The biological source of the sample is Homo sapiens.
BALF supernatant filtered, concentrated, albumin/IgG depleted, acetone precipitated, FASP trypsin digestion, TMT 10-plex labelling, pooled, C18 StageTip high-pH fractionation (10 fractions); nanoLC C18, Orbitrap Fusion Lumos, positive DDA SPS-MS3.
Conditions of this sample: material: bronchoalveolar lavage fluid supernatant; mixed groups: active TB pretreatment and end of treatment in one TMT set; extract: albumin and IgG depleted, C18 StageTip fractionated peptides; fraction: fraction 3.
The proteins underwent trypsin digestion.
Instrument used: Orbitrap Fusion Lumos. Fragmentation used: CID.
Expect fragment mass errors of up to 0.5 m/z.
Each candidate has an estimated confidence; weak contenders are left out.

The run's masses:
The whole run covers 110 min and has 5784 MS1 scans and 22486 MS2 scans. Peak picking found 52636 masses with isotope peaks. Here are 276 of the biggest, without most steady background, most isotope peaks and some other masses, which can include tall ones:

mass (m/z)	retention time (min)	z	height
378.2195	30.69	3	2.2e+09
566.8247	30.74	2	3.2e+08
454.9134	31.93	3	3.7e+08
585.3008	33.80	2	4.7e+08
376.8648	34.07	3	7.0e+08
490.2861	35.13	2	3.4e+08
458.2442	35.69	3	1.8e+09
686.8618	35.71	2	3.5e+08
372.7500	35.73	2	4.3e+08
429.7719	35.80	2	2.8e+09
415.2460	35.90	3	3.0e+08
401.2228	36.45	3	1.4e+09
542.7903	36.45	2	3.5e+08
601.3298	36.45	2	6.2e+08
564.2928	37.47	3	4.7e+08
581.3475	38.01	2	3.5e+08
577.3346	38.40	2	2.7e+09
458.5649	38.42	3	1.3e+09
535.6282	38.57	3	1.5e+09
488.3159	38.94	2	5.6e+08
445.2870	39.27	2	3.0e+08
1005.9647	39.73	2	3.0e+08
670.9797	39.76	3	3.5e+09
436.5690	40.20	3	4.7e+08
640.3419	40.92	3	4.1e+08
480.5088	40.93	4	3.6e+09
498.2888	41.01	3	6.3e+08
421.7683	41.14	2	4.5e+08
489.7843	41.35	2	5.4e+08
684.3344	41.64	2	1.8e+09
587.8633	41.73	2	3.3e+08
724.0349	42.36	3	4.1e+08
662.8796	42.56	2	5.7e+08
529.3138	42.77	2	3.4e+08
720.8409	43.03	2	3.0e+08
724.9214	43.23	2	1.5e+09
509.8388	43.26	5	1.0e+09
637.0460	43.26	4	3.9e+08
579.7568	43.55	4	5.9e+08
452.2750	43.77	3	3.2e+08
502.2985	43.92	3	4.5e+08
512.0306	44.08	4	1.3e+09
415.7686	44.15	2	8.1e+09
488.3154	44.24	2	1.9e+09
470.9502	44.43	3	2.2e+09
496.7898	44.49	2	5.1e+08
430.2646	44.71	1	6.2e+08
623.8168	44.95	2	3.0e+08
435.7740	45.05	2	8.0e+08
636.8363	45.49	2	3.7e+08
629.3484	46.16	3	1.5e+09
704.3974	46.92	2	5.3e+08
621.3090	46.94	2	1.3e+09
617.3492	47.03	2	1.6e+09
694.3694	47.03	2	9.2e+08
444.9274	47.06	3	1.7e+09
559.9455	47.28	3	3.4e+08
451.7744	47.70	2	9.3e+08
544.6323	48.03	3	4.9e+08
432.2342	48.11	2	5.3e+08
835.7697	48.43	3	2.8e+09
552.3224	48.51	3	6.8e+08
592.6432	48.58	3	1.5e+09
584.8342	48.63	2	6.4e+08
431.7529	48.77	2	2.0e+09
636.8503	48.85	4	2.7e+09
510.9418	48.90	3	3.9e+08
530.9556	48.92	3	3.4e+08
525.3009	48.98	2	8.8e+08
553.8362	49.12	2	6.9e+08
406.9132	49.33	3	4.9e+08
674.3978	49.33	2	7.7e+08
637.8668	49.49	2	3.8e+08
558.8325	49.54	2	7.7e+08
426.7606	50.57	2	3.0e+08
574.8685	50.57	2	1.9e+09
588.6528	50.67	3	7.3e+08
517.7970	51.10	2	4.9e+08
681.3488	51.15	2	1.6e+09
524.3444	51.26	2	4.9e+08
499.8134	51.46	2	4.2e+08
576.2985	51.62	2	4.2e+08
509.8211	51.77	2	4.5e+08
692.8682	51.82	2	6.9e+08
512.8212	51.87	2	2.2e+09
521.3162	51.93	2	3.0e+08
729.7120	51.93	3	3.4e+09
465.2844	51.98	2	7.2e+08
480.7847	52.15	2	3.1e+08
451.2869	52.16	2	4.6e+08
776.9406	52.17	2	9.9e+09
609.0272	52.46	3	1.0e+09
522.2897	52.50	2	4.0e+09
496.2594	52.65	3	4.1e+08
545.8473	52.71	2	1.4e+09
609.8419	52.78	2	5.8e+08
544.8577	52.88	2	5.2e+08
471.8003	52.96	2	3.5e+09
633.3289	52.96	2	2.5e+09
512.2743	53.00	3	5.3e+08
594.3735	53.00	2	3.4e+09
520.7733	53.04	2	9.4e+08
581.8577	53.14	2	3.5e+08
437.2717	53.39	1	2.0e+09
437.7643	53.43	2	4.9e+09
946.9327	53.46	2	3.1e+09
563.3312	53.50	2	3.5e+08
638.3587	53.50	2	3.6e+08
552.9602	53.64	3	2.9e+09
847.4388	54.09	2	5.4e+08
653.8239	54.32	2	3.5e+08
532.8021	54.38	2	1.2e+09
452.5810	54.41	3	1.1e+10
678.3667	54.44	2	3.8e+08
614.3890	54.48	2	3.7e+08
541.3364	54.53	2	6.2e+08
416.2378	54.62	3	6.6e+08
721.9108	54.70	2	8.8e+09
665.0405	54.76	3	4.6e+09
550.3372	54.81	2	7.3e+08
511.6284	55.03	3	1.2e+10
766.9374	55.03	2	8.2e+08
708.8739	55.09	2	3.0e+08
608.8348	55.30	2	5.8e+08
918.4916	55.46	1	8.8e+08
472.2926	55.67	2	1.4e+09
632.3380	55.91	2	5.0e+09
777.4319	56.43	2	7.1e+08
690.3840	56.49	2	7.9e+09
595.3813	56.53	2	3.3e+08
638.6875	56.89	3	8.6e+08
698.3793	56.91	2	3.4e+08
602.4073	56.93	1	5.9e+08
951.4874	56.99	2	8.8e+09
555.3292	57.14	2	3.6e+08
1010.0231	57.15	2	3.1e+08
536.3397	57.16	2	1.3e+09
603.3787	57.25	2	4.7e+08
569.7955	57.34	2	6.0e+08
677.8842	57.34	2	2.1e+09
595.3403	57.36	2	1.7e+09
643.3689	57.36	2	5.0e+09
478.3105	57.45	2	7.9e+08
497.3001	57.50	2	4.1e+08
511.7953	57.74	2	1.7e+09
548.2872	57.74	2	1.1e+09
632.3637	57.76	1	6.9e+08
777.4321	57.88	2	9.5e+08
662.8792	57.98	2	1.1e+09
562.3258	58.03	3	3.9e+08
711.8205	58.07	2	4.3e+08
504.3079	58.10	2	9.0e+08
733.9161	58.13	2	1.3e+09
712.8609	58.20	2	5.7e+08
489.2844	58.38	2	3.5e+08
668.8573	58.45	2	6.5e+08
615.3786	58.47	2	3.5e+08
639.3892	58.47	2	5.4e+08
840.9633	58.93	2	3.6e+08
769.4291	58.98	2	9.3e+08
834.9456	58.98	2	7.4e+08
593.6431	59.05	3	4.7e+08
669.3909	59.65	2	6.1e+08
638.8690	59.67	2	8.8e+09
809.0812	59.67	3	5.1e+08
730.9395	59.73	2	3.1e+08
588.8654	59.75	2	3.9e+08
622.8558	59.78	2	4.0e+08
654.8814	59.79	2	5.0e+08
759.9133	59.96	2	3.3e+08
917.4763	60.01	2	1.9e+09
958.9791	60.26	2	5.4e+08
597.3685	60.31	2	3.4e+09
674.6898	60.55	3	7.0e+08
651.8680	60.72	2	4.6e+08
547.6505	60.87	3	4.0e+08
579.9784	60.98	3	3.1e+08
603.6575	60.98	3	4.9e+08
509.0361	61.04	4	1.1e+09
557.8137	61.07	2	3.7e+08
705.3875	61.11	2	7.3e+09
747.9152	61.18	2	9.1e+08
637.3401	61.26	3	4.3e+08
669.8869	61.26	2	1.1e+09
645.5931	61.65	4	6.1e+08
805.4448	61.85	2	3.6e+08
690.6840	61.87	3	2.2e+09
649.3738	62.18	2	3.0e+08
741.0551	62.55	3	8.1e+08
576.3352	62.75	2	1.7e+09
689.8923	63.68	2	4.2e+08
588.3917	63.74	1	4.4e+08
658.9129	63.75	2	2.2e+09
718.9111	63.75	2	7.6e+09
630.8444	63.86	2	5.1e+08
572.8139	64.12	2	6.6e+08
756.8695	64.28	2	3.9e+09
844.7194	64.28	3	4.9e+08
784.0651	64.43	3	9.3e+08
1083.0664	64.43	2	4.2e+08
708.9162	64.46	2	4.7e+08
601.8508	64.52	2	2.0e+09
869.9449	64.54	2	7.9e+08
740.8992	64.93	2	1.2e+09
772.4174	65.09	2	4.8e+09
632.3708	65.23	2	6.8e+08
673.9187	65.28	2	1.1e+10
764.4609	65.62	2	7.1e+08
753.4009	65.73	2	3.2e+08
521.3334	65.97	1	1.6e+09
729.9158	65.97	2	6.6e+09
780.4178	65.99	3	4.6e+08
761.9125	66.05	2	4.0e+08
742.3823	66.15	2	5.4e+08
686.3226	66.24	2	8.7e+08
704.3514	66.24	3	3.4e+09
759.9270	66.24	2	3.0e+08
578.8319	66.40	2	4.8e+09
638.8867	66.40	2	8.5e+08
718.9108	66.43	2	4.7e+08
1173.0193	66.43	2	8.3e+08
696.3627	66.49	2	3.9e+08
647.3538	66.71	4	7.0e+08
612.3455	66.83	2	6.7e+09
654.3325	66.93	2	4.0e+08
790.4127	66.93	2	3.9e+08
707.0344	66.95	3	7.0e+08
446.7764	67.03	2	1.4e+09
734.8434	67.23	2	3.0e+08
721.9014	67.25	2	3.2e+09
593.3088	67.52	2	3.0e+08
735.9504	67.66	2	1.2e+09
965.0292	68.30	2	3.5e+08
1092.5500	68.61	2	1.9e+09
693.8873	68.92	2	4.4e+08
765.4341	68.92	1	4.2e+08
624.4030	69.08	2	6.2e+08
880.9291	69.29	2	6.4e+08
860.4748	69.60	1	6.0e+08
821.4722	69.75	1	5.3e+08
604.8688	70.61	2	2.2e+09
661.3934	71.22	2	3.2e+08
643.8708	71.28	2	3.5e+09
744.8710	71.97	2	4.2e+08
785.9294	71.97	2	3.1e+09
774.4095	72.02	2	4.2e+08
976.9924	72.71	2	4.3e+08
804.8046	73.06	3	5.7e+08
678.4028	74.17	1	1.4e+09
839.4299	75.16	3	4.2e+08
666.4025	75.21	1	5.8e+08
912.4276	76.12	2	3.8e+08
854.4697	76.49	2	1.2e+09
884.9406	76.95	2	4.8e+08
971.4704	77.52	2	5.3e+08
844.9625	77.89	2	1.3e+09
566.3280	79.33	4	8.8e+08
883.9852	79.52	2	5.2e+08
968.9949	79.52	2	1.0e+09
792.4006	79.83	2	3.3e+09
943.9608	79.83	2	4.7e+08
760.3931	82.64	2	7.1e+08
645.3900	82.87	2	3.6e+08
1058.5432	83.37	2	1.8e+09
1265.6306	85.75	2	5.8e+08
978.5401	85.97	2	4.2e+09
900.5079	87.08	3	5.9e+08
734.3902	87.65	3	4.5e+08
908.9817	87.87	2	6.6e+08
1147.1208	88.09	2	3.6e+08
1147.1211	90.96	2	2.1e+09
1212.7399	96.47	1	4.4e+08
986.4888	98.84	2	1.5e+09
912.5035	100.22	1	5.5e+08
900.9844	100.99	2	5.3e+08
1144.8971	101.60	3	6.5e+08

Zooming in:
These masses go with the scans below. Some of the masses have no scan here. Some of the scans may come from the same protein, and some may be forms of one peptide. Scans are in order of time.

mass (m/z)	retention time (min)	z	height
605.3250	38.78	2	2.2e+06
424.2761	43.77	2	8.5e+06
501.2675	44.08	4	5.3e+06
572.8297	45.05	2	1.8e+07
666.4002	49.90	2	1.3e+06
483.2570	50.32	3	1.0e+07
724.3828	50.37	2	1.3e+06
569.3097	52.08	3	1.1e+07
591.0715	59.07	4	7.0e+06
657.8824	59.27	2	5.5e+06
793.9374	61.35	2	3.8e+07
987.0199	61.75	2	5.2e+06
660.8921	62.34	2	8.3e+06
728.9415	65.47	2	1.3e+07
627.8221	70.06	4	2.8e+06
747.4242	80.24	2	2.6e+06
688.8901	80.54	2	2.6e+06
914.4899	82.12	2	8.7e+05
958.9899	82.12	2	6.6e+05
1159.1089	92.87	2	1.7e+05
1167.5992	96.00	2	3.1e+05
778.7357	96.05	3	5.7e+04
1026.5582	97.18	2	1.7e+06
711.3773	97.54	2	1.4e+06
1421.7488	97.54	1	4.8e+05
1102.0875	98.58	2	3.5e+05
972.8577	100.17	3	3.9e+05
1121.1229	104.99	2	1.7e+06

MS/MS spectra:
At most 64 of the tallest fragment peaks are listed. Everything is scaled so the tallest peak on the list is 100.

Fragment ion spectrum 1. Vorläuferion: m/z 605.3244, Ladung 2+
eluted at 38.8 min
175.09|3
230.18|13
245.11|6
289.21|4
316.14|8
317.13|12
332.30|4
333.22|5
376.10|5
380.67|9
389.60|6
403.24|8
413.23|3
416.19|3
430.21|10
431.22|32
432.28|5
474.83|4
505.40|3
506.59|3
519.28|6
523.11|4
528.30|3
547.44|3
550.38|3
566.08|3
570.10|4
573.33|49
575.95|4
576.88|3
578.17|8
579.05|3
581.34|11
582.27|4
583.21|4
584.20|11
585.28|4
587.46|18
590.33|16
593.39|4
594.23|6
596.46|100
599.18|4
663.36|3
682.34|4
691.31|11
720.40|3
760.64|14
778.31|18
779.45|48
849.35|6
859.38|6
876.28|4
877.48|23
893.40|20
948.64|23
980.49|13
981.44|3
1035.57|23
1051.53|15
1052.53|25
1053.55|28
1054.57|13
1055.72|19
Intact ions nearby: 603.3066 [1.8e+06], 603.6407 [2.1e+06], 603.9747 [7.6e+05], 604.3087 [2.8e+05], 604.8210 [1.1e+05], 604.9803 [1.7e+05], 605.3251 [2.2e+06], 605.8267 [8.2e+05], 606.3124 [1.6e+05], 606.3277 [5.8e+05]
Candidate sequences:
1. (tmt)-SNPYSVASR, probability 0.99
From: Transmembrane channel-like protein 5 (TMC5, Q6UXY8)
Assignments:
m/z 175.09: y1
m/z 245.11: y2-17
m/z 289.21: a1
m/z 316.14: y3-17
m/z 317.13: b1
m/z 333.22: y3
m/z 403.24: a2
m/z 413.23: b2-18
m/z 431.22: b2
m/z 519.28: y5
m/z 528.30: b3
m/z 596.46: parent-18^2+
m/z 663.36: a4
m/z 682.34: y6
m/z 691.31: b4
m/z 778.31: b5
m/z 779.45: y7
m/z 859.38: b6-18
m/z 877.48: b6
m/z 893.40: y8
m/z 948.64: b7
m/z 1035.57: b8

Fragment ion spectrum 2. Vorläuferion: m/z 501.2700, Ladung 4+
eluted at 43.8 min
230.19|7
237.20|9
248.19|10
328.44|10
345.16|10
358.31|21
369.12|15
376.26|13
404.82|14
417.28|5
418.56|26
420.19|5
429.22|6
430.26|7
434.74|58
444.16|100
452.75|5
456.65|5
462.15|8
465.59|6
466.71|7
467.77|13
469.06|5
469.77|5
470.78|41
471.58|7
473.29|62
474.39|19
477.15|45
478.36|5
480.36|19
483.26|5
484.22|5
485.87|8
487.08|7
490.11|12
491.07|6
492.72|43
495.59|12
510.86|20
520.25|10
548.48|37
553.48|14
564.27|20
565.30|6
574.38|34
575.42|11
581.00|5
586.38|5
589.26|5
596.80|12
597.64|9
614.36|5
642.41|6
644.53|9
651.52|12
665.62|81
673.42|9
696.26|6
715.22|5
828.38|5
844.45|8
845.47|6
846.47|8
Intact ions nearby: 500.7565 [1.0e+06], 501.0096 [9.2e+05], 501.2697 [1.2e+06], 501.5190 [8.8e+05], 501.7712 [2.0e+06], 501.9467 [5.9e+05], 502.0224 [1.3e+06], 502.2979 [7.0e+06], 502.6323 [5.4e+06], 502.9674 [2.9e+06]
Candidate sequences:
1. (tmt)-DRVDC(cam)GYPHVTPK(tmt), probability 0.99
From: Trefoil factor 3 (TFF3, Q07654)
Assignments:
m/z 237.20: y2^2+
m/z 345.16: b1
m/z 358.31: b4^2+ or y1-18
m/z 376.26: y1
m/z 444.16: b9^3+
m/z 466.71: b6^2+
m/z 473.29: y2
m/z 474.39: y2 isotope
m/z 477.15: b10^3+
m/z 483.26: b2-18
m/z 510.86: b11^3+
m/z 548.48: b7^2+
m/z 553.48: y12^3+
m/z 564.27: y8^2+
m/z 574.38: y3
m/z 575.42: y3 isotope
m/z 596.80: b8^2+
m/z 644.53: y9^2+
m/z 665.62: b9^2+
m/z 673.42: y4

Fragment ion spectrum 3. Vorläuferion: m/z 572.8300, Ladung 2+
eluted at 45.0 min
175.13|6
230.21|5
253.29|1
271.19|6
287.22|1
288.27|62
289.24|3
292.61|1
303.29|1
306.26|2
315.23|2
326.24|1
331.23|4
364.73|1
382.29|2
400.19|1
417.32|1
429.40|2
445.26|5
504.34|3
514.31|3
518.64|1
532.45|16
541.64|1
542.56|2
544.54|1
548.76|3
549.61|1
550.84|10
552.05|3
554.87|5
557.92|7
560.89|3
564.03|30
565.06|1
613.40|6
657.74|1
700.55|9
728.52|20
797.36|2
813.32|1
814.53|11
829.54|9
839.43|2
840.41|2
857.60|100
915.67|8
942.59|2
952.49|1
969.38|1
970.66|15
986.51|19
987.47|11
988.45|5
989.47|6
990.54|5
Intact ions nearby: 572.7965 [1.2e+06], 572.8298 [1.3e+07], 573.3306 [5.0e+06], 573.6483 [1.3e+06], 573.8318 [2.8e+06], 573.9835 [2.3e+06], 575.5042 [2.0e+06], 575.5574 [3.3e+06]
Candidate sequences:
1. (tmt)-TNSPVELR, probability 0.99
From: HLA class II histocompatibility antigen, DR alpha chain (HLA-DRA, P01903)
Assignments:
m/z 175.13: y1
m/z 271.19: y2-17
m/z 288.27: y2
m/z 331.23: b1
m/z 445.26: b2
m/z 504.34: a3
m/z 514.31: b3-18
m/z 532.45: b3
m/z 564.03: parent-18^2+
m/z 613.40: y5
m/z 700.55: y6
m/z 728.52: b5
m/z 814.53: y7
m/z 829.54: a6
m/z 857.60: b6
m/z 970.66: b7

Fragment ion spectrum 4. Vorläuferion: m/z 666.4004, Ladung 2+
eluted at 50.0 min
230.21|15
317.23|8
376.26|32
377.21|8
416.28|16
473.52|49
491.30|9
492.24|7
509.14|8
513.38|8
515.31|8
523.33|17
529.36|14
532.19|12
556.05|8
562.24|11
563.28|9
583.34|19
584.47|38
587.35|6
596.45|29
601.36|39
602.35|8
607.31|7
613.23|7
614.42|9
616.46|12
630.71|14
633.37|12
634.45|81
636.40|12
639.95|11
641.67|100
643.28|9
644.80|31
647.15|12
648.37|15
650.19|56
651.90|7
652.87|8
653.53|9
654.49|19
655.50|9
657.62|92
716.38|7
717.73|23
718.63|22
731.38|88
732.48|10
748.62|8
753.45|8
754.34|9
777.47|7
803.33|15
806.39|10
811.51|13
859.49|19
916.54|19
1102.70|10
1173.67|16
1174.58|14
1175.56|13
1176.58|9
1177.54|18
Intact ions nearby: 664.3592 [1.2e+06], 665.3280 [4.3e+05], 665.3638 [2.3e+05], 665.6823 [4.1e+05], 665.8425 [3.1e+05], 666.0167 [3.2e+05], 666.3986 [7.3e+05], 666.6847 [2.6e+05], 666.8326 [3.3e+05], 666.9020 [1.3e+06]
Candidate sequences:
1. (tmt)-SVLSDQPK(tmt), probability 0.99
From: Tyrosine-protein phosphatase non-receptor type 6 (PTPN6, P29350)
Assignments:
m/z 317.23: b1
m/z 376.26: y1
m/z 377.21: y1 isotope
m/z 416.28: b2
m/z 473.52: y2
m/z 529.36: b3
m/z 583.34: y3-18
m/z 601.36: y3
m/z 602.35: y3 isotope
m/z 616.46: b4
m/z 657.62: parent-18^2+
m/z 716.38: y4
m/z 731.38: b5
m/z 732.48: b5 isotope
m/z 803.33: y5
m/z 859.49: b6
m/z 916.54: y6

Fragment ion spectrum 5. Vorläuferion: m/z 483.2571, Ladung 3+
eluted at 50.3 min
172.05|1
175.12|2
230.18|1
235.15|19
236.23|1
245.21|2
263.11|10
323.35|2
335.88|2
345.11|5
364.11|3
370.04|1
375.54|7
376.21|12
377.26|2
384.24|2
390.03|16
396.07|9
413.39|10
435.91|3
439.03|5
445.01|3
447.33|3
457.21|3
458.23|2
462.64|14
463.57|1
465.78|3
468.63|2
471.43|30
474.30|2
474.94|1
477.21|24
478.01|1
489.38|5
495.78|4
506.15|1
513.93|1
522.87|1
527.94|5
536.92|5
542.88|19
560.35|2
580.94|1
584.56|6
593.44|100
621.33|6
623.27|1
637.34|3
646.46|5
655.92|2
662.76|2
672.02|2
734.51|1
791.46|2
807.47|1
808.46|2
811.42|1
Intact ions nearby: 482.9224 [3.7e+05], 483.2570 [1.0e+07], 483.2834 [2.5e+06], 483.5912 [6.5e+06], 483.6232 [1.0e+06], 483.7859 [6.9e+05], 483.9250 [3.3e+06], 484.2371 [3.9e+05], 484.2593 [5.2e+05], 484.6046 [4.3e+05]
Candidate sequences:
1. DFTC(cam)VHQALK(tmt), probability 0.99
From: Plasma protease C1 inhibitor (SERPING1, P05155)
Assignments:
m/z 235.15: a2
m/z 263.11: b2
m/z 364.11: b3
m/z 376.21: y1
m/z 377.26: y1 isotope
m/z 390.03: y8-18^3+
m/z 396.07: y8^3+
m/z 413.39: y5^2+
m/z 462.64: y6^2+
m/z 471.43: y2-18 or b8-18^2+
m/z 477.21: parent-18^3+
m/z 489.38: y2
m/z 536.92: b9^2+
m/z 542.88: y7^2+
m/z 593.44: y8^2+

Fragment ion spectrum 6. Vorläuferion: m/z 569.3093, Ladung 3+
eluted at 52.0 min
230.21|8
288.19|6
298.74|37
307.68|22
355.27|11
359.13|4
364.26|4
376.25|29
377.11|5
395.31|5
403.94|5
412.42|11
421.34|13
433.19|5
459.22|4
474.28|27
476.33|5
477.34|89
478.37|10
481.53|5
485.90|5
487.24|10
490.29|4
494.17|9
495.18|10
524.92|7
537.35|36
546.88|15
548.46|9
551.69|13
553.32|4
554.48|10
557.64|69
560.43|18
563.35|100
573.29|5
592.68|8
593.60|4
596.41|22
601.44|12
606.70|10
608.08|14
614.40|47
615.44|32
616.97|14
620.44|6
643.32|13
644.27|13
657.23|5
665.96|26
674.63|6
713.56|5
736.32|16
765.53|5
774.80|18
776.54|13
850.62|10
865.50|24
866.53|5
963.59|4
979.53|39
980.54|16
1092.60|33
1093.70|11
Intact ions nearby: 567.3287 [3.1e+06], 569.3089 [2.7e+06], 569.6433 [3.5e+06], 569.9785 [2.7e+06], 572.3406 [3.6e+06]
Candidate sequences:
1. (tmt)-EDVYENLHTK(tmt), probability 0.99
From: Tyrosine-protein phosphatase non-receptor type 6 (PTPN6, P29350)
Assignments:
m/z 307.68: y3^2+
m/z 364.26: y4^2+
m/z 376.25: y1
m/z 377.11: y1 isotope
m/z 412.42: y5-18^2+
m/z 421.34: y5^2+
m/z 433.19: b5^2+
m/z 474.28: b2
m/z 477.34: y2
m/z 478.37: y2 isotope
m/z 485.90: y6^2+
m/z 490.29: b6^2+
m/z 546.88: b7^2+
m/z 563.35: parent-18^3+
m/z 573.29: b3
m/z 596.41: y3-18
m/z 608.08: y8-18^2+
m/z 614.40: y3
m/z 616.97: y8^2+
m/z 665.96: b9^2+
m/z 674.63: y9^2+
m/z 736.32: b4
m/z 865.50: b5
m/z 866.53: b5 isotope
m/z 979.53: b6
m/z 980.54: b6 isotope
m/z 1092.60: b7
m/z 1093.70: b7 isotope

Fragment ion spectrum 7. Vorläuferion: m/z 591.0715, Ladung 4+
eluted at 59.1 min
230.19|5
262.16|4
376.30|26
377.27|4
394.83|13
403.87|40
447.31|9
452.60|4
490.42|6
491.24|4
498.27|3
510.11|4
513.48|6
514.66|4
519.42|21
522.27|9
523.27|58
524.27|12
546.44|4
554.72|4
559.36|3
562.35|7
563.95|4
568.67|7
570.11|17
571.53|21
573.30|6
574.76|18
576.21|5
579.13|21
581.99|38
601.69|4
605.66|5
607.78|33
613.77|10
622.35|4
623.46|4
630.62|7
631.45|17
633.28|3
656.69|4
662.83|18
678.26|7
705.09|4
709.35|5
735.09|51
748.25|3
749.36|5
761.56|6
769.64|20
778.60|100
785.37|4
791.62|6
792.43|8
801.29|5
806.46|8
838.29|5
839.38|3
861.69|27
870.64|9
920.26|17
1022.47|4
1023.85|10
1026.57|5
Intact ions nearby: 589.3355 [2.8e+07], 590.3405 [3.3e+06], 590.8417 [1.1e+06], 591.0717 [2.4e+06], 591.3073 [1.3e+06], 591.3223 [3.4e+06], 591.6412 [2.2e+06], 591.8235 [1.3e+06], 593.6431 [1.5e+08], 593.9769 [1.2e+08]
Candidate sequences:
1. (tmt)-HRLEDM(ox)EQALSPSVFK(tmt), probability 0.98
From: Plasma protease C1 inhibitor (SERPING1, P05155)
Assignments:
m/z 376.30: y1
m/z 377.27: y1 isotope
m/z 403.87: y5^2+
m/z 447.31: y6^2+
m/z 519.42: b11^3+
m/z 523.27: y2 or b2
m/z 579.13: b7^2+
m/z 613.77: b14^3+
m/z 622.35: y3
m/z 662.83: b15^3+
m/z 678.26: b9^2+
m/z 709.35: y4
m/z 735.09: b10^2+
m/z 769.64: b11-18^2+
m/z 778.60: b11^2+
m/z 806.46: y5
m/z 870.64: b13^2+
m/z 920.26: y14^2+ or b14^2+

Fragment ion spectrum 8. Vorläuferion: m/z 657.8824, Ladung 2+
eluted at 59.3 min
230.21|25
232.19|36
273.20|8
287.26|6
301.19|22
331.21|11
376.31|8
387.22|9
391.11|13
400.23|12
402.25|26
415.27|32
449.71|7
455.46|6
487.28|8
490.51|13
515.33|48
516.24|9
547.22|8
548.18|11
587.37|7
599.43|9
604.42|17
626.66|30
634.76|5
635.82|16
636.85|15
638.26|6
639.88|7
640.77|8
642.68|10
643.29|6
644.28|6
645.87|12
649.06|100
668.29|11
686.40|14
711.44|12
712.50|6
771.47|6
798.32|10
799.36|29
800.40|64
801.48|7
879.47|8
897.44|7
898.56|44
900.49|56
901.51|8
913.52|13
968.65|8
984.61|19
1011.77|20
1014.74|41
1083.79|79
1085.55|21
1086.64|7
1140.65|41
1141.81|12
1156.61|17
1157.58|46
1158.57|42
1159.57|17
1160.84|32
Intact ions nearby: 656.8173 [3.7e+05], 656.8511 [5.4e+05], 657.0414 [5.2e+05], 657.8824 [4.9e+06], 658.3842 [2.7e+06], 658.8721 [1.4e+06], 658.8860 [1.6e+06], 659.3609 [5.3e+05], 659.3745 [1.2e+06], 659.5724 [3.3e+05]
Candidate sequences:
1. (tmt)-ANPSSLVLER, probability 0.99
From: Transmembrane channel-like protein 5 (TMC5, Q6UXY8)
Assignments:
m/z 273.20: a1
m/z 287.26: y2-17
m/z 301.19: b1
m/z 387.22: a2
m/z 400.23: y3-17
m/z 402.25: y7^2+
m/z 415.27: b2
m/z 599.43: b4
m/z 649.06: parent-18^2+
m/z 668.29: b5-18
m/z 686.40: b5
m/z 771.47: a6
m/z 799.36: b6
m/z 898.56: b7
m/z 900.49: y8
m/z 901.51: y8 isotope
m/z 1014.74: y9
m/z 1140.65: b9
m/z 1141.81: b9 isotope

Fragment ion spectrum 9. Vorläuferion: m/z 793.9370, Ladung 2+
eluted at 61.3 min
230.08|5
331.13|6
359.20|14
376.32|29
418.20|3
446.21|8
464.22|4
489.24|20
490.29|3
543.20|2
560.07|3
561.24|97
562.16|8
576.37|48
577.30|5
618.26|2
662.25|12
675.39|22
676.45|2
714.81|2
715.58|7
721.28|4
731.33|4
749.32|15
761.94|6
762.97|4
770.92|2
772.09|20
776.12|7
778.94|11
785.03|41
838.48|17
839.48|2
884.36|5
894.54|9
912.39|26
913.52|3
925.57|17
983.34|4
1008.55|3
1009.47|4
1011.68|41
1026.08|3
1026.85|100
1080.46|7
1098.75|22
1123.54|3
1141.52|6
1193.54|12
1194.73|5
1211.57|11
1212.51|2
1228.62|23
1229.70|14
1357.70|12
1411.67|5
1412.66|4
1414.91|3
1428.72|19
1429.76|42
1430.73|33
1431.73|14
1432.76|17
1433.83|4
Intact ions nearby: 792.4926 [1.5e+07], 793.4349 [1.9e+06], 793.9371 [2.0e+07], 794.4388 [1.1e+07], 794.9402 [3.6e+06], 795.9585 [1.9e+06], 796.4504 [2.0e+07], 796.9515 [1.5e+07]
Candidate sequences:
1. (tmt)-ESDTSYVSLK(tmt), probability 0.99
From: C-reactive protein (CRP, P02741)
Assignments:
m/z 331.13: a1
m/z 359.20: b1
m/z 376.32: y1
m/z 418.20: a2
m/z 446.21: b2
m/z 489.24: y2
m/z 490.29: y2 isotope
m/z 543.20: b3-18
m/z 561.24: b3
m/z 562.16: b3 isotope
m/z 576.37: y3
m/z 577.30: y3 isotope
m/z 662.25: b4
m/z 675.39: y4
m/z 676.45: y4 isotope
m/z 721.28: a5
m/z 731.33: b5-18
m/z 749.32: b5
m/z 785.03: parent-18^2+
m/z 838.48: y5
m/z 839.48: y5 isotope
m/z 884.36: a6
m/z 912.39: b6
m/z 913.52: b6 isotope
m/z 925.57: y6
m/z 1008.55: y7-18
m/z 1009.47: y7-17
m/z 1080.46: b8-18
m/z 1123.54: y8-18
m/z 1141.52: y8
m/z 1193.54: b9-18
m/z 1194.73: b9-18 isotope
m/z 1211.57: b9
m/z 1212.51: b9 isotope
m/z 1228.62: y9
m/z 1229.70: y9 isotope

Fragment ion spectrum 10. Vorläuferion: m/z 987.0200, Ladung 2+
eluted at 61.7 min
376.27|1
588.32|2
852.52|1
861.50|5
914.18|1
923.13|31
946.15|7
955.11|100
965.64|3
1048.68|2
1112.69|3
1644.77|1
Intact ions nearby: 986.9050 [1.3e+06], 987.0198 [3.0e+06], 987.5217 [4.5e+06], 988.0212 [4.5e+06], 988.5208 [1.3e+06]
Candidate sequences:
1. (tmt)-VTTSQDM(ox)LSIM(ox)EK(tmt), probability 0.90
From: Plasma protease C1 inhibitor (SERPING1, P05155)
Assignments:
m/z 376.27: y1
m/z 852.52: y5
m/z 861.50: b6
m/z 965.64: y6
m/z 1112.69: y7
m/z 1644.77: y12

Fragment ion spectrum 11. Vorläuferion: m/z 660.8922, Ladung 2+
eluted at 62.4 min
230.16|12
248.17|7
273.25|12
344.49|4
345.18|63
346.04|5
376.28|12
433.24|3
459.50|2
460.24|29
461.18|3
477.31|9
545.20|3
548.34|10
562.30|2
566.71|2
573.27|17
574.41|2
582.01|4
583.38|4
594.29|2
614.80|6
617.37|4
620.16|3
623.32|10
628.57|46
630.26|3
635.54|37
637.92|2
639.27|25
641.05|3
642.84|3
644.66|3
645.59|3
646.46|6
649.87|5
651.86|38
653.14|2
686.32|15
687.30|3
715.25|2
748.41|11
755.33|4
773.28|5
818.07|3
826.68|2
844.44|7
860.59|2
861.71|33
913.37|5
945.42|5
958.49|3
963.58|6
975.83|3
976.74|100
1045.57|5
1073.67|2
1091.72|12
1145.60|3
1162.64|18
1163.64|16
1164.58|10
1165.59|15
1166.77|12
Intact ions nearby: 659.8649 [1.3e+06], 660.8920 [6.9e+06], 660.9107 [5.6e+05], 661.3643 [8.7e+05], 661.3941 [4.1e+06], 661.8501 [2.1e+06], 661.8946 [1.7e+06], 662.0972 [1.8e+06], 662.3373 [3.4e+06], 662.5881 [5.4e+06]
Candidate sequences:
1. (tmt)-N(deam)DLISATK(tmt), probability 0.99
From: Inter-alpha-trypsin inhibitor heavy chain H2 (ITIH2, P19823) (or a close relative)
Assignments:
m/z 345.18: b1
m/z 376.28: y1
m/z 460.24: b2
m/z 461.18: b2 isotope
m/z 477.31: y2
m/z 545.20: a3
m/z 548.34: y3
m/z 573.27: b3
m/z 574.41: b3 isotope
m/z 617.37: y4-18
m/z 635.54: y4
m/z 651.86: parent-18^2+
m/z 686.32: b4
m/z 687.30: b4 isotope
m/z 748.41: y5
m/z 755.33: b5-18
m/z 773.28: b5
m/z 844.44: b6
m/z 861.71: y6
m/z 945.42: b7
m/z 958.49: y7-18
m/z 976.74: y7

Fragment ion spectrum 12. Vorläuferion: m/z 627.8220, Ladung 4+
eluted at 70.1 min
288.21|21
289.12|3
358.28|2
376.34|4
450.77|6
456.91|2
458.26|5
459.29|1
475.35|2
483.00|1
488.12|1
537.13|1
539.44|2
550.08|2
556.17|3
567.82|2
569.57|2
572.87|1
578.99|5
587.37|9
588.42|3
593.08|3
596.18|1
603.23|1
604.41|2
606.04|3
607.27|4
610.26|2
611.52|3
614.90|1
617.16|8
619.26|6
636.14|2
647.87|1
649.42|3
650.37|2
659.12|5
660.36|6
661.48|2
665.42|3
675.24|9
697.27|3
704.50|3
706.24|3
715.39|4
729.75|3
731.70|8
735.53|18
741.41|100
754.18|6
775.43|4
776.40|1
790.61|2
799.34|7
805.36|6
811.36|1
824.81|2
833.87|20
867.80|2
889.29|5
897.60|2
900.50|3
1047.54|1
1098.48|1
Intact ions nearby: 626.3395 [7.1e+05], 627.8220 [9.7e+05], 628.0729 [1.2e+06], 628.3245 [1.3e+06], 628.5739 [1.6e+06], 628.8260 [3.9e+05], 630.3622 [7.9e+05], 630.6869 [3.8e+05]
Candidate sequences:
1. (tmt)-EVEQQGFLHLGEHDGSLDLR, probability 0.99
From: Transmembrane channel-like protein 5 (TMC5, Q6UXY8)
Assignments:
m/z 288.21: y2
m/z 458.26: b2
m/z 459.29: b2 isotope
m/z 587.37: b3
m/z 588.42: b3 isotope
m/z 617.16: b14^3+
m/z 649.42: b9^2+
m/z 660.36: y6
m/z 661.48: y6 isotope
m/z 675.24: y12^2+
m/z 715.39: b4
m/z 731.70: y13^2+
m/z 741.41: b18^3+
m/z 775.43: y7
m/z 776.40: y7 isotope
m/z 833.87: y15^2+
m/z 900.50: b6
m/z 1098.48: y10

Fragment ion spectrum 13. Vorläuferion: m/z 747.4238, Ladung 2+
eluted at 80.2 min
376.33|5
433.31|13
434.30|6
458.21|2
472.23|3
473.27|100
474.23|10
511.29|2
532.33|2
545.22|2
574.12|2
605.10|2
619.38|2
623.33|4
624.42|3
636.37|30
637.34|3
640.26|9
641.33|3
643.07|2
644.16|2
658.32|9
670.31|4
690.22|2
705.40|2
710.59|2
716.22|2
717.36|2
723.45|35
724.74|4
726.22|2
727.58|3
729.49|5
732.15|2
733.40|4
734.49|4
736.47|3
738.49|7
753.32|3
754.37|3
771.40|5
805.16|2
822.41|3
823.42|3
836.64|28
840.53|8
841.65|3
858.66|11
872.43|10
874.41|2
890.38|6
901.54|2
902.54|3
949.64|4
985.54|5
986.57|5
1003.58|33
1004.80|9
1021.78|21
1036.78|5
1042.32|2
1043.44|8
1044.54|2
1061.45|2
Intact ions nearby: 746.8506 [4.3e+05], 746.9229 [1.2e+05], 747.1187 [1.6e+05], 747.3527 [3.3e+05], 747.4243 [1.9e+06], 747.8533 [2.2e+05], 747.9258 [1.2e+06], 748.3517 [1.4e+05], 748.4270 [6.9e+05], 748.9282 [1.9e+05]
Candidate sequences:
1. TNLESILSYPK(tmt), probability 0.99
From: Plasma protease C1 inhibitor (SERPING1, P05155)
Assignments:
m/z 376.33: y1
m/z 458.21: b4
m/z 473.27: y2
m/z 474.23: y2 isotope
m/z 545.22: b5
m/z 619.38: y3-17
m/z 636.37: y3
m/z 637.34: y3 isotope
m/z 640.26: b6-18 or y9^2+
m/z 658.32: b6
m/z 705.40: y4-18
m/z 723.45: y4
m/z 754.37: b7-17
m/z 771.40: b7
m/z 836.64: y5
m/z 840.53: b8-18
m/z 841.65: b8-18 isotope
m/z 858.66: b8
m/z 949.64: y6
m/z 1003.58: b9-18
m/z 1021.78: b9
m/z 1036.78: y7

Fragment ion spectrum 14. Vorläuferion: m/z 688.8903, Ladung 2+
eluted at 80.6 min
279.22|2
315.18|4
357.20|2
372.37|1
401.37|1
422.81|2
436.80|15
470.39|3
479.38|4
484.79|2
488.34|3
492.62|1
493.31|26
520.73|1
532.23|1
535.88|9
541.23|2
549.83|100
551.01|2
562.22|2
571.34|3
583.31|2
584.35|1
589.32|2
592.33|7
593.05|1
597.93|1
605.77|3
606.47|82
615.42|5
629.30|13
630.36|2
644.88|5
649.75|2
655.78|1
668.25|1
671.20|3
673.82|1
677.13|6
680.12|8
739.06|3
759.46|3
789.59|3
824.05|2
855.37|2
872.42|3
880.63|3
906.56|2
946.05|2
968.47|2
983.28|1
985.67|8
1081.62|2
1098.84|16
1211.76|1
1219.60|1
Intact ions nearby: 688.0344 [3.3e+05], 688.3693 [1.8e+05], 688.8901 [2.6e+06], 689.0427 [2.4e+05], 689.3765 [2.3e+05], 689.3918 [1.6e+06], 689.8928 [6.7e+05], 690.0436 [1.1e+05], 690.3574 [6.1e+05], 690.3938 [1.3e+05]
Candidate sequences:
1. (tmt)-RQDNEILIF, probability 0.99
From: C-reactive protein (CRP, P02741)
Assignments:
m/z 279.22: y2
m/z 436.80: b5^2+
m/z 493.31: b6^2+
m/z 549.83: b7^2+
m/z 606.47: b8^2+
m/z 629.30: b3
m/z 630.36: b3 isotope
m/z 680.12: parent-18^2+
m/z 872.42: b5
m/z 985.67: b6
m/z 1098.84: b7

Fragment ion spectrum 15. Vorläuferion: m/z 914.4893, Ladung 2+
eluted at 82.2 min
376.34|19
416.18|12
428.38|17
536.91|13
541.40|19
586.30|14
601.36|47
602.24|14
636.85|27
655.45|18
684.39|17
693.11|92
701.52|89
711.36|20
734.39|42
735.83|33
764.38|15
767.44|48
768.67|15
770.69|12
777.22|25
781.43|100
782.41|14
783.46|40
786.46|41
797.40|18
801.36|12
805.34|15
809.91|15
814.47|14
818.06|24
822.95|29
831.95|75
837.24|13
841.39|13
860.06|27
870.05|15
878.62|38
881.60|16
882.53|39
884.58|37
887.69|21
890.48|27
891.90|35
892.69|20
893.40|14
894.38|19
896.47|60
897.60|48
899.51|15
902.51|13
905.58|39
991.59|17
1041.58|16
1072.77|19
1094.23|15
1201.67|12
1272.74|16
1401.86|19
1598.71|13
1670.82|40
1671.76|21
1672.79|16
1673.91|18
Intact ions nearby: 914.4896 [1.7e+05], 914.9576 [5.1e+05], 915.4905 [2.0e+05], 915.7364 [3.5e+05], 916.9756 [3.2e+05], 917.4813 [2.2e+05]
Candidate sequences:
1. (tmt)-FK(tmt)PLQEAEC(cam)TF, probability 0.99
From: Trefoil factor 3 (TFF3, Q07654)
Assignments:
m/z 701.52: b8^2+
m/z 734.39: b2
m/z 884.58: y7
m/z 905.58: parent-18^2+
m/z 1072.77: b5
m/z 1401.86: b8

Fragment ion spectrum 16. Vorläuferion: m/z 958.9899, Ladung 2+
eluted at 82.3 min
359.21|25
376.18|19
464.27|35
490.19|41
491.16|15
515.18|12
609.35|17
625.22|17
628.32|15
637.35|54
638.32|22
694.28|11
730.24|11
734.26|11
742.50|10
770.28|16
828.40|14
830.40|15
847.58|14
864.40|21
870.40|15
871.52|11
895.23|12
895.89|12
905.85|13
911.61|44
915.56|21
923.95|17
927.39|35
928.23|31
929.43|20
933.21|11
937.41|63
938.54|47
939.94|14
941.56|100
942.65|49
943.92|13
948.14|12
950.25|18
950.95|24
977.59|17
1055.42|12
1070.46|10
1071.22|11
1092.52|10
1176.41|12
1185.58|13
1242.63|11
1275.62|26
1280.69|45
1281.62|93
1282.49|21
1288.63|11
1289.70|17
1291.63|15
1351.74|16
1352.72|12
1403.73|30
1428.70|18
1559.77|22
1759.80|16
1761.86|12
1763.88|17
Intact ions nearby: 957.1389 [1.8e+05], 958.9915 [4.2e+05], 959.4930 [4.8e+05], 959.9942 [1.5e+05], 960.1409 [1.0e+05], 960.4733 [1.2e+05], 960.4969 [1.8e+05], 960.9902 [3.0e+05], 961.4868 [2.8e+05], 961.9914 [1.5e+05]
Candidate sequences:
1. (tmt)-EMFPIEAGAINPENR, probability 0.99
From: Putative neutrophil cytosol factor 1B (NCF1B, A6NI72) (or a close relative)
Assignments:
m/z 359.21: b1
m/z 490.19: b2
m/z 491.16: b2 isotope
m/z 515.18: y4
m/z 609.35: a3
m/z 637.35: b3
m/z 638.32: b3 isotope
m/z 734.26: b4
m/z 742.50: y6
m/z 847.58: b5
m/z 870.40: y8
m/z 941.56: y9
m/z 942.65: y9 isotope
m/z 950.25: parent-18^2+
m/z 1070.46: y10
m/z 1280.69: y12
m/z 1288.63: b10

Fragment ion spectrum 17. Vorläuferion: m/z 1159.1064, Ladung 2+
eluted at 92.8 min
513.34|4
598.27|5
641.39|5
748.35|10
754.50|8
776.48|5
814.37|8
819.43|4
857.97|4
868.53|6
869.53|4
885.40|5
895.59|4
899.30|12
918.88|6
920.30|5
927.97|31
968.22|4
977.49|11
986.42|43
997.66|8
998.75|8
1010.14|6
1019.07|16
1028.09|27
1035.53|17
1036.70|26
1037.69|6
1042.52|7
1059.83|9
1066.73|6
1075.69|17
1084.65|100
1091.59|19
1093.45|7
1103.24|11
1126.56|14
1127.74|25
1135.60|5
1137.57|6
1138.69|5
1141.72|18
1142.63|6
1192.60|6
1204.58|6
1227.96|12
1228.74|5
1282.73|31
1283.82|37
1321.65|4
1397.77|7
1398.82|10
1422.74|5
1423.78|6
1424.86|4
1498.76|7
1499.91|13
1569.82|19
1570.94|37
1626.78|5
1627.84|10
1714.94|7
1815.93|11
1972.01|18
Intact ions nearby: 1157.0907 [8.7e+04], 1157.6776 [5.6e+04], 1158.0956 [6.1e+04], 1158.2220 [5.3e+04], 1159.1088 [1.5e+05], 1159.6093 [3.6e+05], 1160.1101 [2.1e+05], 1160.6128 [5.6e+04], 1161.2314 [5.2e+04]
Candidate sequences:
1. (tmt)-AVLQLNEEGVDTAGSTGVTLN, probability 0.90
From: Corticosteroid-binding globulin (SERPINA6, P08185)
Assignments:
m/z 513.34: b3
m/z 641.39: b4
m/z 748.35: y8
m/z 754.50: b5
m/z 819.43: y9
m/z 868.53: b6
m/z 869.53: b6 isotope
m/z 920.30: y10
m/z 997.66: b7
m/z 1035.53: y11
m/z 1126.56: b8
m/z 1282.73: b10
m/z 1397.77: b11
m/z 1498.76: b12
m/z 1569.82: b13
m/z 1626.78: b14

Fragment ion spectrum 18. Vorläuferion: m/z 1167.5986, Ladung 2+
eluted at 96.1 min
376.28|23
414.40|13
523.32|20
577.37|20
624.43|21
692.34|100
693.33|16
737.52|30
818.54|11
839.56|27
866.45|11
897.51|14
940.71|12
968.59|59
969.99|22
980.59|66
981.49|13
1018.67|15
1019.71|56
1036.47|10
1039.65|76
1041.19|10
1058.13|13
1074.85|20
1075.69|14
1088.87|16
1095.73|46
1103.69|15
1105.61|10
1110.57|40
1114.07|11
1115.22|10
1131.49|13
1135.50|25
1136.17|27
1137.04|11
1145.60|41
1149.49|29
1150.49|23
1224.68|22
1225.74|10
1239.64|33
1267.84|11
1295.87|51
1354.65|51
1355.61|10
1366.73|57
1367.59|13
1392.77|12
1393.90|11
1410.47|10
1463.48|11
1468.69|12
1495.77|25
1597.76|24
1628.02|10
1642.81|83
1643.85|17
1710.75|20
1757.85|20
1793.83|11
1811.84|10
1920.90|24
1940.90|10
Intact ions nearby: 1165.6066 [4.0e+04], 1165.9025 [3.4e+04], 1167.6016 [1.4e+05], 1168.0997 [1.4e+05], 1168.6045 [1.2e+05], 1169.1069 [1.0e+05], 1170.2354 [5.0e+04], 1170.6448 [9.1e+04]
Candidate sequences:
1. (tmt)-AIYDFEAAEDNELTFK(tmt), probability 0.99
From: Signal transducing adapter molecule 1 (STAM, Q92783)
Assignments:
m/z 376.28: y1
m/z 414.40: b2
m/z 523.32: y2
m/z 577.37: b3
m/z 624.43: y3
m/z 692.34: b4
m/z 693.33: b4 isotope
m/z 737.52: y4
m/z 839.56: b5
m/z 866.45: y5
m/z 968.59: b6
m/z 980.59: y6
m/z 981.49: y6 isotope
m/z 1039.65: b7
m/z 1095.73: y7
m/z 1110.57: b8
m/z 1224.68: y8
m/z 1225.74: y8 isotope
m/z 1239.64: b9
m/z 1295.87: y9
m/z 1354.65: b10
m/z 1355.61: b10 isotope
m/z 1366.73: y10
m/z 1367.59: y10 isotope
m/z 1468.69: b11
m/z 1495.77: y11
m/z 1597.76: b12
m/z 1642.81: y12
m/z 1643.85: y12 isotope
m/z 1710.75: b13
m/z 1757.85: y13
m/z 1793.83: b14-18
m/z 1811.84: b14
m/z 1920.90: y14
m/z 1940.90: b15-18

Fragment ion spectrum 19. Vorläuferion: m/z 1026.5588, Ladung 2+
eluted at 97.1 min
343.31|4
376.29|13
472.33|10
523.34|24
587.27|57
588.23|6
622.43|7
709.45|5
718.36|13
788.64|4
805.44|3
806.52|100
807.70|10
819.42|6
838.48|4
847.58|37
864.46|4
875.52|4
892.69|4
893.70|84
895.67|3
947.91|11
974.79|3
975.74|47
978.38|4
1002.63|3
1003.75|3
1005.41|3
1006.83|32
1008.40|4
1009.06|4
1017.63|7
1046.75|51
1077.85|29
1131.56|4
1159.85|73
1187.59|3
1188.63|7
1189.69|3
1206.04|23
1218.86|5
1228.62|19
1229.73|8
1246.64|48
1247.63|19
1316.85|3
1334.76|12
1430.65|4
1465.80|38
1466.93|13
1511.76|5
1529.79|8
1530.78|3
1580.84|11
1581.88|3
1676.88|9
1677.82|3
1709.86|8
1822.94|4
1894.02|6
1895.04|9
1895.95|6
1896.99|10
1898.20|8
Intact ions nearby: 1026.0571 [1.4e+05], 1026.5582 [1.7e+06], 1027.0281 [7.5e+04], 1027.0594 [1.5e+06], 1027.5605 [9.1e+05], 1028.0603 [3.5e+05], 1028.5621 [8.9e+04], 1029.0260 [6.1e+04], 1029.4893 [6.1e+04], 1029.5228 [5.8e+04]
Relative to scan 7, this peptide measures about 309.15 Da lighter. Recurring here: that scan's y1, y3, y4 and y5.
Candidate sequences:
1. (tmt)-LEDMEQALSPSVFK(tmt), probability 0.99
From: Plasma protease C1 inhibitor (SERPING1, P05155)
Assignments:
m/z 343.31: b1
m/z 376.29: y1
m/z 472.33: b2
m/z 523.34: y2
m/z 587.27: b3
m/z 588.23: b3 isotope
m/z 622.43: y3
m/z 709.45: y4
m/z 718.36: b4
m/z 788.64: y5-18
m/z 806.52: y5
m/z 807.70: y5 isotope
m/z 819.42: a5
m/z 847.58: b5
m/z 875.52: y6-18
m/z 893.70: y6
m/z 975.74: b6
m/z 1006.83: y7
m/z 1017.63: parent-18^2+
m/z 1046.75: b7
m/z 1077.85: y8
m/z 1131.56: a8
m/z 1159.85: b8
m/z 1187.59: y9-18
m/z 1188.63: y9-17
m/z 1189.69: y9-17 isotope
m/z 1228.62: b9-18
m/z 1246.64: b9
m/z 1247.63: b9 isotope
m/z 1316.85: y10-18
m/z 1334.76: y10
m/z 1430.65: b11
m/z 1465.80: y11
m/z 1466.93: y11 isotope
m/z 1511.76: b12-18
m/z 1529.79: b12
m/z 1530.78: b12 isotope
m/z 1580.84: y12
m/z 1581.88: y12 isotope
m/z 1676.88: b13
m/z 1677.82: b13 isotope
m/z 1709.86: y13

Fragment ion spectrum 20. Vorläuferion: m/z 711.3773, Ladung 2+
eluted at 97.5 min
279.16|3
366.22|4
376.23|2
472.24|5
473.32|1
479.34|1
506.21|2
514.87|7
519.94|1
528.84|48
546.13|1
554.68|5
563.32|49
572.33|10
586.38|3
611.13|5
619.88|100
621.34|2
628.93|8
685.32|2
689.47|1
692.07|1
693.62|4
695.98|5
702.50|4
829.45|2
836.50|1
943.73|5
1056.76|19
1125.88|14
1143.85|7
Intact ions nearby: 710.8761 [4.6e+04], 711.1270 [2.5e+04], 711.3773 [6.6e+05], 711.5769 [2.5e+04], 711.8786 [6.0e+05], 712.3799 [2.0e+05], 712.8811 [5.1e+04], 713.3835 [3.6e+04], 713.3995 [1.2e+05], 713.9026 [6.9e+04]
Candidate sequences:
1. (tmt)-ENIQDNISLF, probability 0.99
From: Inter-alpha-trypsin inhibitor heavy chain H2 (ITIH2, P19823)
Assignments:
m/z 279.16: y2
m/z 366.22: y3
m/z 479.34: y4
m/z 586.38: b3
m/z 702.50: parent-18^2+
m/z 829.45: b5
m/z 1056.76: b7

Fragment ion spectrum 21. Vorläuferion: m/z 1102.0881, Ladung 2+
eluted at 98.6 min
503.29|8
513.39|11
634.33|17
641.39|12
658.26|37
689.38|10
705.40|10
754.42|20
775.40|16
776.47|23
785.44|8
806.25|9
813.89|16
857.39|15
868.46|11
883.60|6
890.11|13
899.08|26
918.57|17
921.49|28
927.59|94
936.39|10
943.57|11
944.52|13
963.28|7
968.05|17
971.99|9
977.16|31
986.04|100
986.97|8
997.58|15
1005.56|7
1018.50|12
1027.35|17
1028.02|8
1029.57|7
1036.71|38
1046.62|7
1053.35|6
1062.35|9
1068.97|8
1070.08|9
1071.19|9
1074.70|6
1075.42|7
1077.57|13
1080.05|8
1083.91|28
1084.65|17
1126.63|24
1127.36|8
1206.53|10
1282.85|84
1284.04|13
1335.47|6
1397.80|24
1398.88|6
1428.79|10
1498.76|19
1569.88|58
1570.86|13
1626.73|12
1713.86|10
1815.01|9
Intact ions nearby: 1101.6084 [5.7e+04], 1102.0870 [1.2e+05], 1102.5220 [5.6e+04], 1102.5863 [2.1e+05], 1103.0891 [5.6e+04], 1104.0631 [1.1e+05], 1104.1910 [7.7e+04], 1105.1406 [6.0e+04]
Relative to scan 17, the neutral mass is about 114.04 Da lighter. Shared peaks include that scan's b6, b7, b8, b10, b11, b12, b13 and b14. Moved by the same mass: that scan's y8 to 634.33 (y7 here), y9 to 705.40 (y8 here), y11 to 921.49 (y10 here).
Candidate sequences:
1. (tmt)-AVLQLNEEGVDTAGSTGVTL, probability 0.99
From: Corticosteroid-binding globulin (SERPINA6, P08185)
Assignments:
m/z 513.39: b3
m/z 634.33: y7
m/z 641.39: b4
m/z 705.40: y8
m/z 754.42: b5
m/z 868.46: b6
m/z 921.49: y10
m/z 997.58: b7
m/z 1077.57: y12
m/z 1126.63: b8
m/z 1206.53: y13
m/z 1282.85: b10
m/z 1284.04: b10 isotope
m/z 1397.80: b11
m/z 1398.88: b11 isotope
m/z 1498.76: b12
m/z 1569.88: b13
m/z 1570.86: b13 isotope
m/z 1626.73: b14
m/z 1713.86: b15
m/z 1815.01: b16

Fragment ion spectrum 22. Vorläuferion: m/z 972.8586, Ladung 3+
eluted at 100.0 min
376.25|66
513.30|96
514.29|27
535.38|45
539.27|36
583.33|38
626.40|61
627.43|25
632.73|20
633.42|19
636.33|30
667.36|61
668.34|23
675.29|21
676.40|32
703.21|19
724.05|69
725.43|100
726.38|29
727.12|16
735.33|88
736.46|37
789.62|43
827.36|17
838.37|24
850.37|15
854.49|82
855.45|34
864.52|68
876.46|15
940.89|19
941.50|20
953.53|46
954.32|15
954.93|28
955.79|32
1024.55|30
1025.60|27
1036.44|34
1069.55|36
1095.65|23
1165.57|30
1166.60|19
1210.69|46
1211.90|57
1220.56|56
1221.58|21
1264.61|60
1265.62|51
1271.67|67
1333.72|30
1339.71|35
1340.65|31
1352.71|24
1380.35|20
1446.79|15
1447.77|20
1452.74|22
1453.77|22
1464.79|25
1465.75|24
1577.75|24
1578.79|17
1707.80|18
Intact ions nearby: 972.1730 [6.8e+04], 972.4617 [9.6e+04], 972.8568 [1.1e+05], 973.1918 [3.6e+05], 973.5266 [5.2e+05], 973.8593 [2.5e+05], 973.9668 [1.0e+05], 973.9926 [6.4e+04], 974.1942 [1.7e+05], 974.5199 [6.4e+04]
Candidate sequences:
1. (tmt)-AYTAVEGDEVSLLEGEAVEVIHK(tmt), probability 0.99
From: Putative neutrophil cytosol factor 1B (NCF1B, A6NI72) (or a close relative)
Assignments:
m/z 376.25: y1
m/z 513.30: y2
m/z 514.29: y2 isotope
m/z 626.40: y3
m/z 627.43: y3 isotope
m/z 636.33: b4
m/z 667.36: b11-18^2+
m/z 676.40: b11^2+
m/z 724.05: b12-18^2+
m/z 725.43: y4
m/z 726.38: y4 isotope
m/z 727.12: y11^2+
m/z 735.33: b5
m/z 736.46: b5 isotope
m/z 789.62: b13^2+
m/z 827.36: y13^2+
m/z 854.49: y5
m/z 855.45: y5 isotope
m/z 864.52: b6
m/z 876.46: y14^2+
m/z 941.50: y15^2+
m/z 953.53: y6
m/z 1024.55: y7
m/z 1036.44: b8
m/z 1165.57: b9
m/z 1166.60: b9 isotope
m/z 1210.69: y9
m/z 1264.61: b10
m/z 1265.62: b10 isotope
m/z 1339.71: y10
m/z 1340.65: y10 isotope
m/z 1446.79: b12-18
m/z 1452.74: y11
m/z 1453.77: y11 isotope
m/z 1464.79: b12
m/z 1465.75: b12 isotope
m/z 1577.75: b13
m/z 1578.79: b13 isotope

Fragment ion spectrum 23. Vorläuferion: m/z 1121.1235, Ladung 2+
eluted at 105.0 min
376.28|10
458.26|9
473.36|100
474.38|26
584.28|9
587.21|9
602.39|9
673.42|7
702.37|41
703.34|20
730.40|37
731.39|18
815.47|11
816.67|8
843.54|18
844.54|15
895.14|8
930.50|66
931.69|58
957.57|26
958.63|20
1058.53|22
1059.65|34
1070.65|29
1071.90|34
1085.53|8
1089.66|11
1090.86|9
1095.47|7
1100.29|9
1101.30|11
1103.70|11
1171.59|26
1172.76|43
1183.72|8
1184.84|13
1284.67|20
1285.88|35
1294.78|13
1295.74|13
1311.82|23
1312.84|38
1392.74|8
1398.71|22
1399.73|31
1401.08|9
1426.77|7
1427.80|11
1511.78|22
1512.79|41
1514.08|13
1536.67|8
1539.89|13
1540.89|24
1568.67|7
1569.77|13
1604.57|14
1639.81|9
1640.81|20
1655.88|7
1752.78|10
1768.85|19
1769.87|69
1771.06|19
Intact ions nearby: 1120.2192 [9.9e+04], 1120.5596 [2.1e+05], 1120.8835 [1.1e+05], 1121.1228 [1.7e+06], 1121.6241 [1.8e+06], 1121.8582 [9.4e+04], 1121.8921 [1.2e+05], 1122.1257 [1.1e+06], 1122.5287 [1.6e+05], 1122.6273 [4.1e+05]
Candidate sequences:
1. (tmt)-VEEDLDQILNLGAEPK(tmt), probability 0.99
From: HCLS1-binding protein 3 (HS1BP3, Q53T59)
Assignments:
m/z 376.28: y1
m/z 458.26: b2
m/z 473.36: y2
m/z 474.38: y2 isotope
m/z 584.28: y3-18
m/z 587.21: b3
m/z 602.39: y3
m/z 673.42: y4
m/z 702.37: b4
m/z 703.34: b4 isotope
m/z 730.40: y5
m/z 731.39: y5 isotope
m/z 815.47: b5
m/z 843.54: y6
m/z 930.50: b6
m/z 957.57: y7
m/z 958.63: y7 isotope
m/z 1058.53: b7
m/z 1070.65: y8
m/z 1171.59: b8
m/z 1183.72: y9
m/z 1284.67: b9
m/z 1294.78: y10-17
m/z 1295.74: y10-17 isotope
m/z 1311.82: y10
m/z 1398.71: b10
m/z 1426.77: y11
m/z 1511.78: b11
m/z 1539.89: y12
m/z 1540.89: a12
m/z 1568.67: b12
m/z 1639.81: b13
m/z 1768.85: b14

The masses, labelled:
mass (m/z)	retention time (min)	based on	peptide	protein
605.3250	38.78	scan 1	(tmt)-SNPYSVASR	TMC5
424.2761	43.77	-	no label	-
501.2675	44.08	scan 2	(tmt)-DRVDC(cam)GYPHVTPK(tmt)	TFF3
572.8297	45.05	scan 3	(tmt)-TNSPVELR	HLA-DRA
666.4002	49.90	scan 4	(tmt)-SVLSDQPK(tmt)	PTPN6
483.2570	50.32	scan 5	DFTC(cam)VHQALK(tmt)	SERPING1
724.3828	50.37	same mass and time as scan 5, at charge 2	DFTC(cam)VHQALK(tmt)	SERPING1
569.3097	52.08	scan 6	(tmt)-EDVYENLHTK(tmt)	PTPN6
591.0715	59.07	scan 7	(tmt)-HRLEDM(ox)EQALSPSVFK(tmt)	SERPING1
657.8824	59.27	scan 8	(tmt)-ANPSSLVLER	TMC5
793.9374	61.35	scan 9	(tmt)-ESDTSYVSLK(tmt)	CRP
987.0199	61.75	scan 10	(tmt)-VTTSQDM(ox)LSIM(ox)EK(tmt)	SERPING1
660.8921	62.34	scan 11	(tmt)-N(deam)DLISATK(tmt)	ITIH2 (or a close relative)
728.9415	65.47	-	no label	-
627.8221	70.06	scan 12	(tmt)-EVEQQGFLHLGEHDGSLDLR	TMC5
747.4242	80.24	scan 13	TNLESILSYPK(tmt)	SERPING1
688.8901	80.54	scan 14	(tmt)-RQDNEILIF	CRP
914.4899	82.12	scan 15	(tmt)-FK(tmt)PLQEAEC(cam)TF	TFF3
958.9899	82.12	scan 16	(tmt)-EMFPIEAGAINPENR	NCF1B (or a close relative)
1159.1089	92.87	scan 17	(tmt)-AVLQLNEEGVDTAGSTGVTLN	SERPINA6
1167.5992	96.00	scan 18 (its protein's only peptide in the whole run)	(tmt)-AIYDFEAAEDNELTFK(tmt)	STAM (rests on one peptide)
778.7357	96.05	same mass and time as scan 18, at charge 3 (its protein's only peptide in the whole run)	(tmt)-AIYDFEAAEDNELTFK(tmt)	STAM (rests on one peptide)
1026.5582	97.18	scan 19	(tmt)-LEDMEQALSPSVFK(tmt)	SERPING1
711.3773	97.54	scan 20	(tmt)-ENIQDNISLF	ITIH2
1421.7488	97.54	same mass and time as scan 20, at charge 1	(tmt)-ENIQDNISLF	ITIH2
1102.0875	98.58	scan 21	(tmt)-AVLQLNEEGVDTAGSTGVTL	SERPINA6
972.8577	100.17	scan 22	(tmt)-AYTAVEGDEVSLLEGEAVEVIHK(tmt)	NCF1B (or a close relative)
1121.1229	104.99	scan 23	(tmt)-VEEDLDQILNLGAEPK(tmt)	HS1BP3

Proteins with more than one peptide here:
- Scans 1, 8 and 12: 3 peptides of Transmembrane channel-like protein 5 (TMC5, Q6UXY8). These scans cover residues 52-60, 964-973 and 975-994 of its 1006 residues.
- Scans 2 and 15: 2 peptides of Trefoil factor 3 (TFF3, Q07654). These scans cover residues 38-50 and 70-80 of its 80 residues.
- Scans 4 and 6: 2 peptides of Tyrosine-protein phosphatase non-receptor type 6 (PTPN6, P29350). These scans cover residues 148-155 and 561-570 of its 595 residues.
- Scans 5, 7, 10, 13 and 19: 5 peptides of Plasma protease C1 inhibitor (SERPING1, P05155). These scans cover residues 191-211, 365-380 and 403-415 of its 500 residues.
- Scans 9 and 14: 2 peptides of C-reactive protein (CRP, P02741). These scans cover residues 32-41 and 76-84 of its 224 residues.
- Scans 11 and 20: 2 peptides of Inter-alpha-trypsin inhibitor heavy chain H2 (ITIH2, P19823). These scans cover residues 360-367 and 440-449 of its 946 residues. 1 of the peptides could also come from a close relative.
- Scans 16 and 22: 2 peptides of Putative neutrophil cytosol factor 1B (NCF1B, A6NI72). These scans cover residues 57-71 and 237-259 of its 391 residues. Each could also come from a close relative.
- Scans 17 and 21: 2 peptides of Corticosteroid-binding globulin (SERPINA6, P08185). These scans cover residues 349-369 of its 405 residues.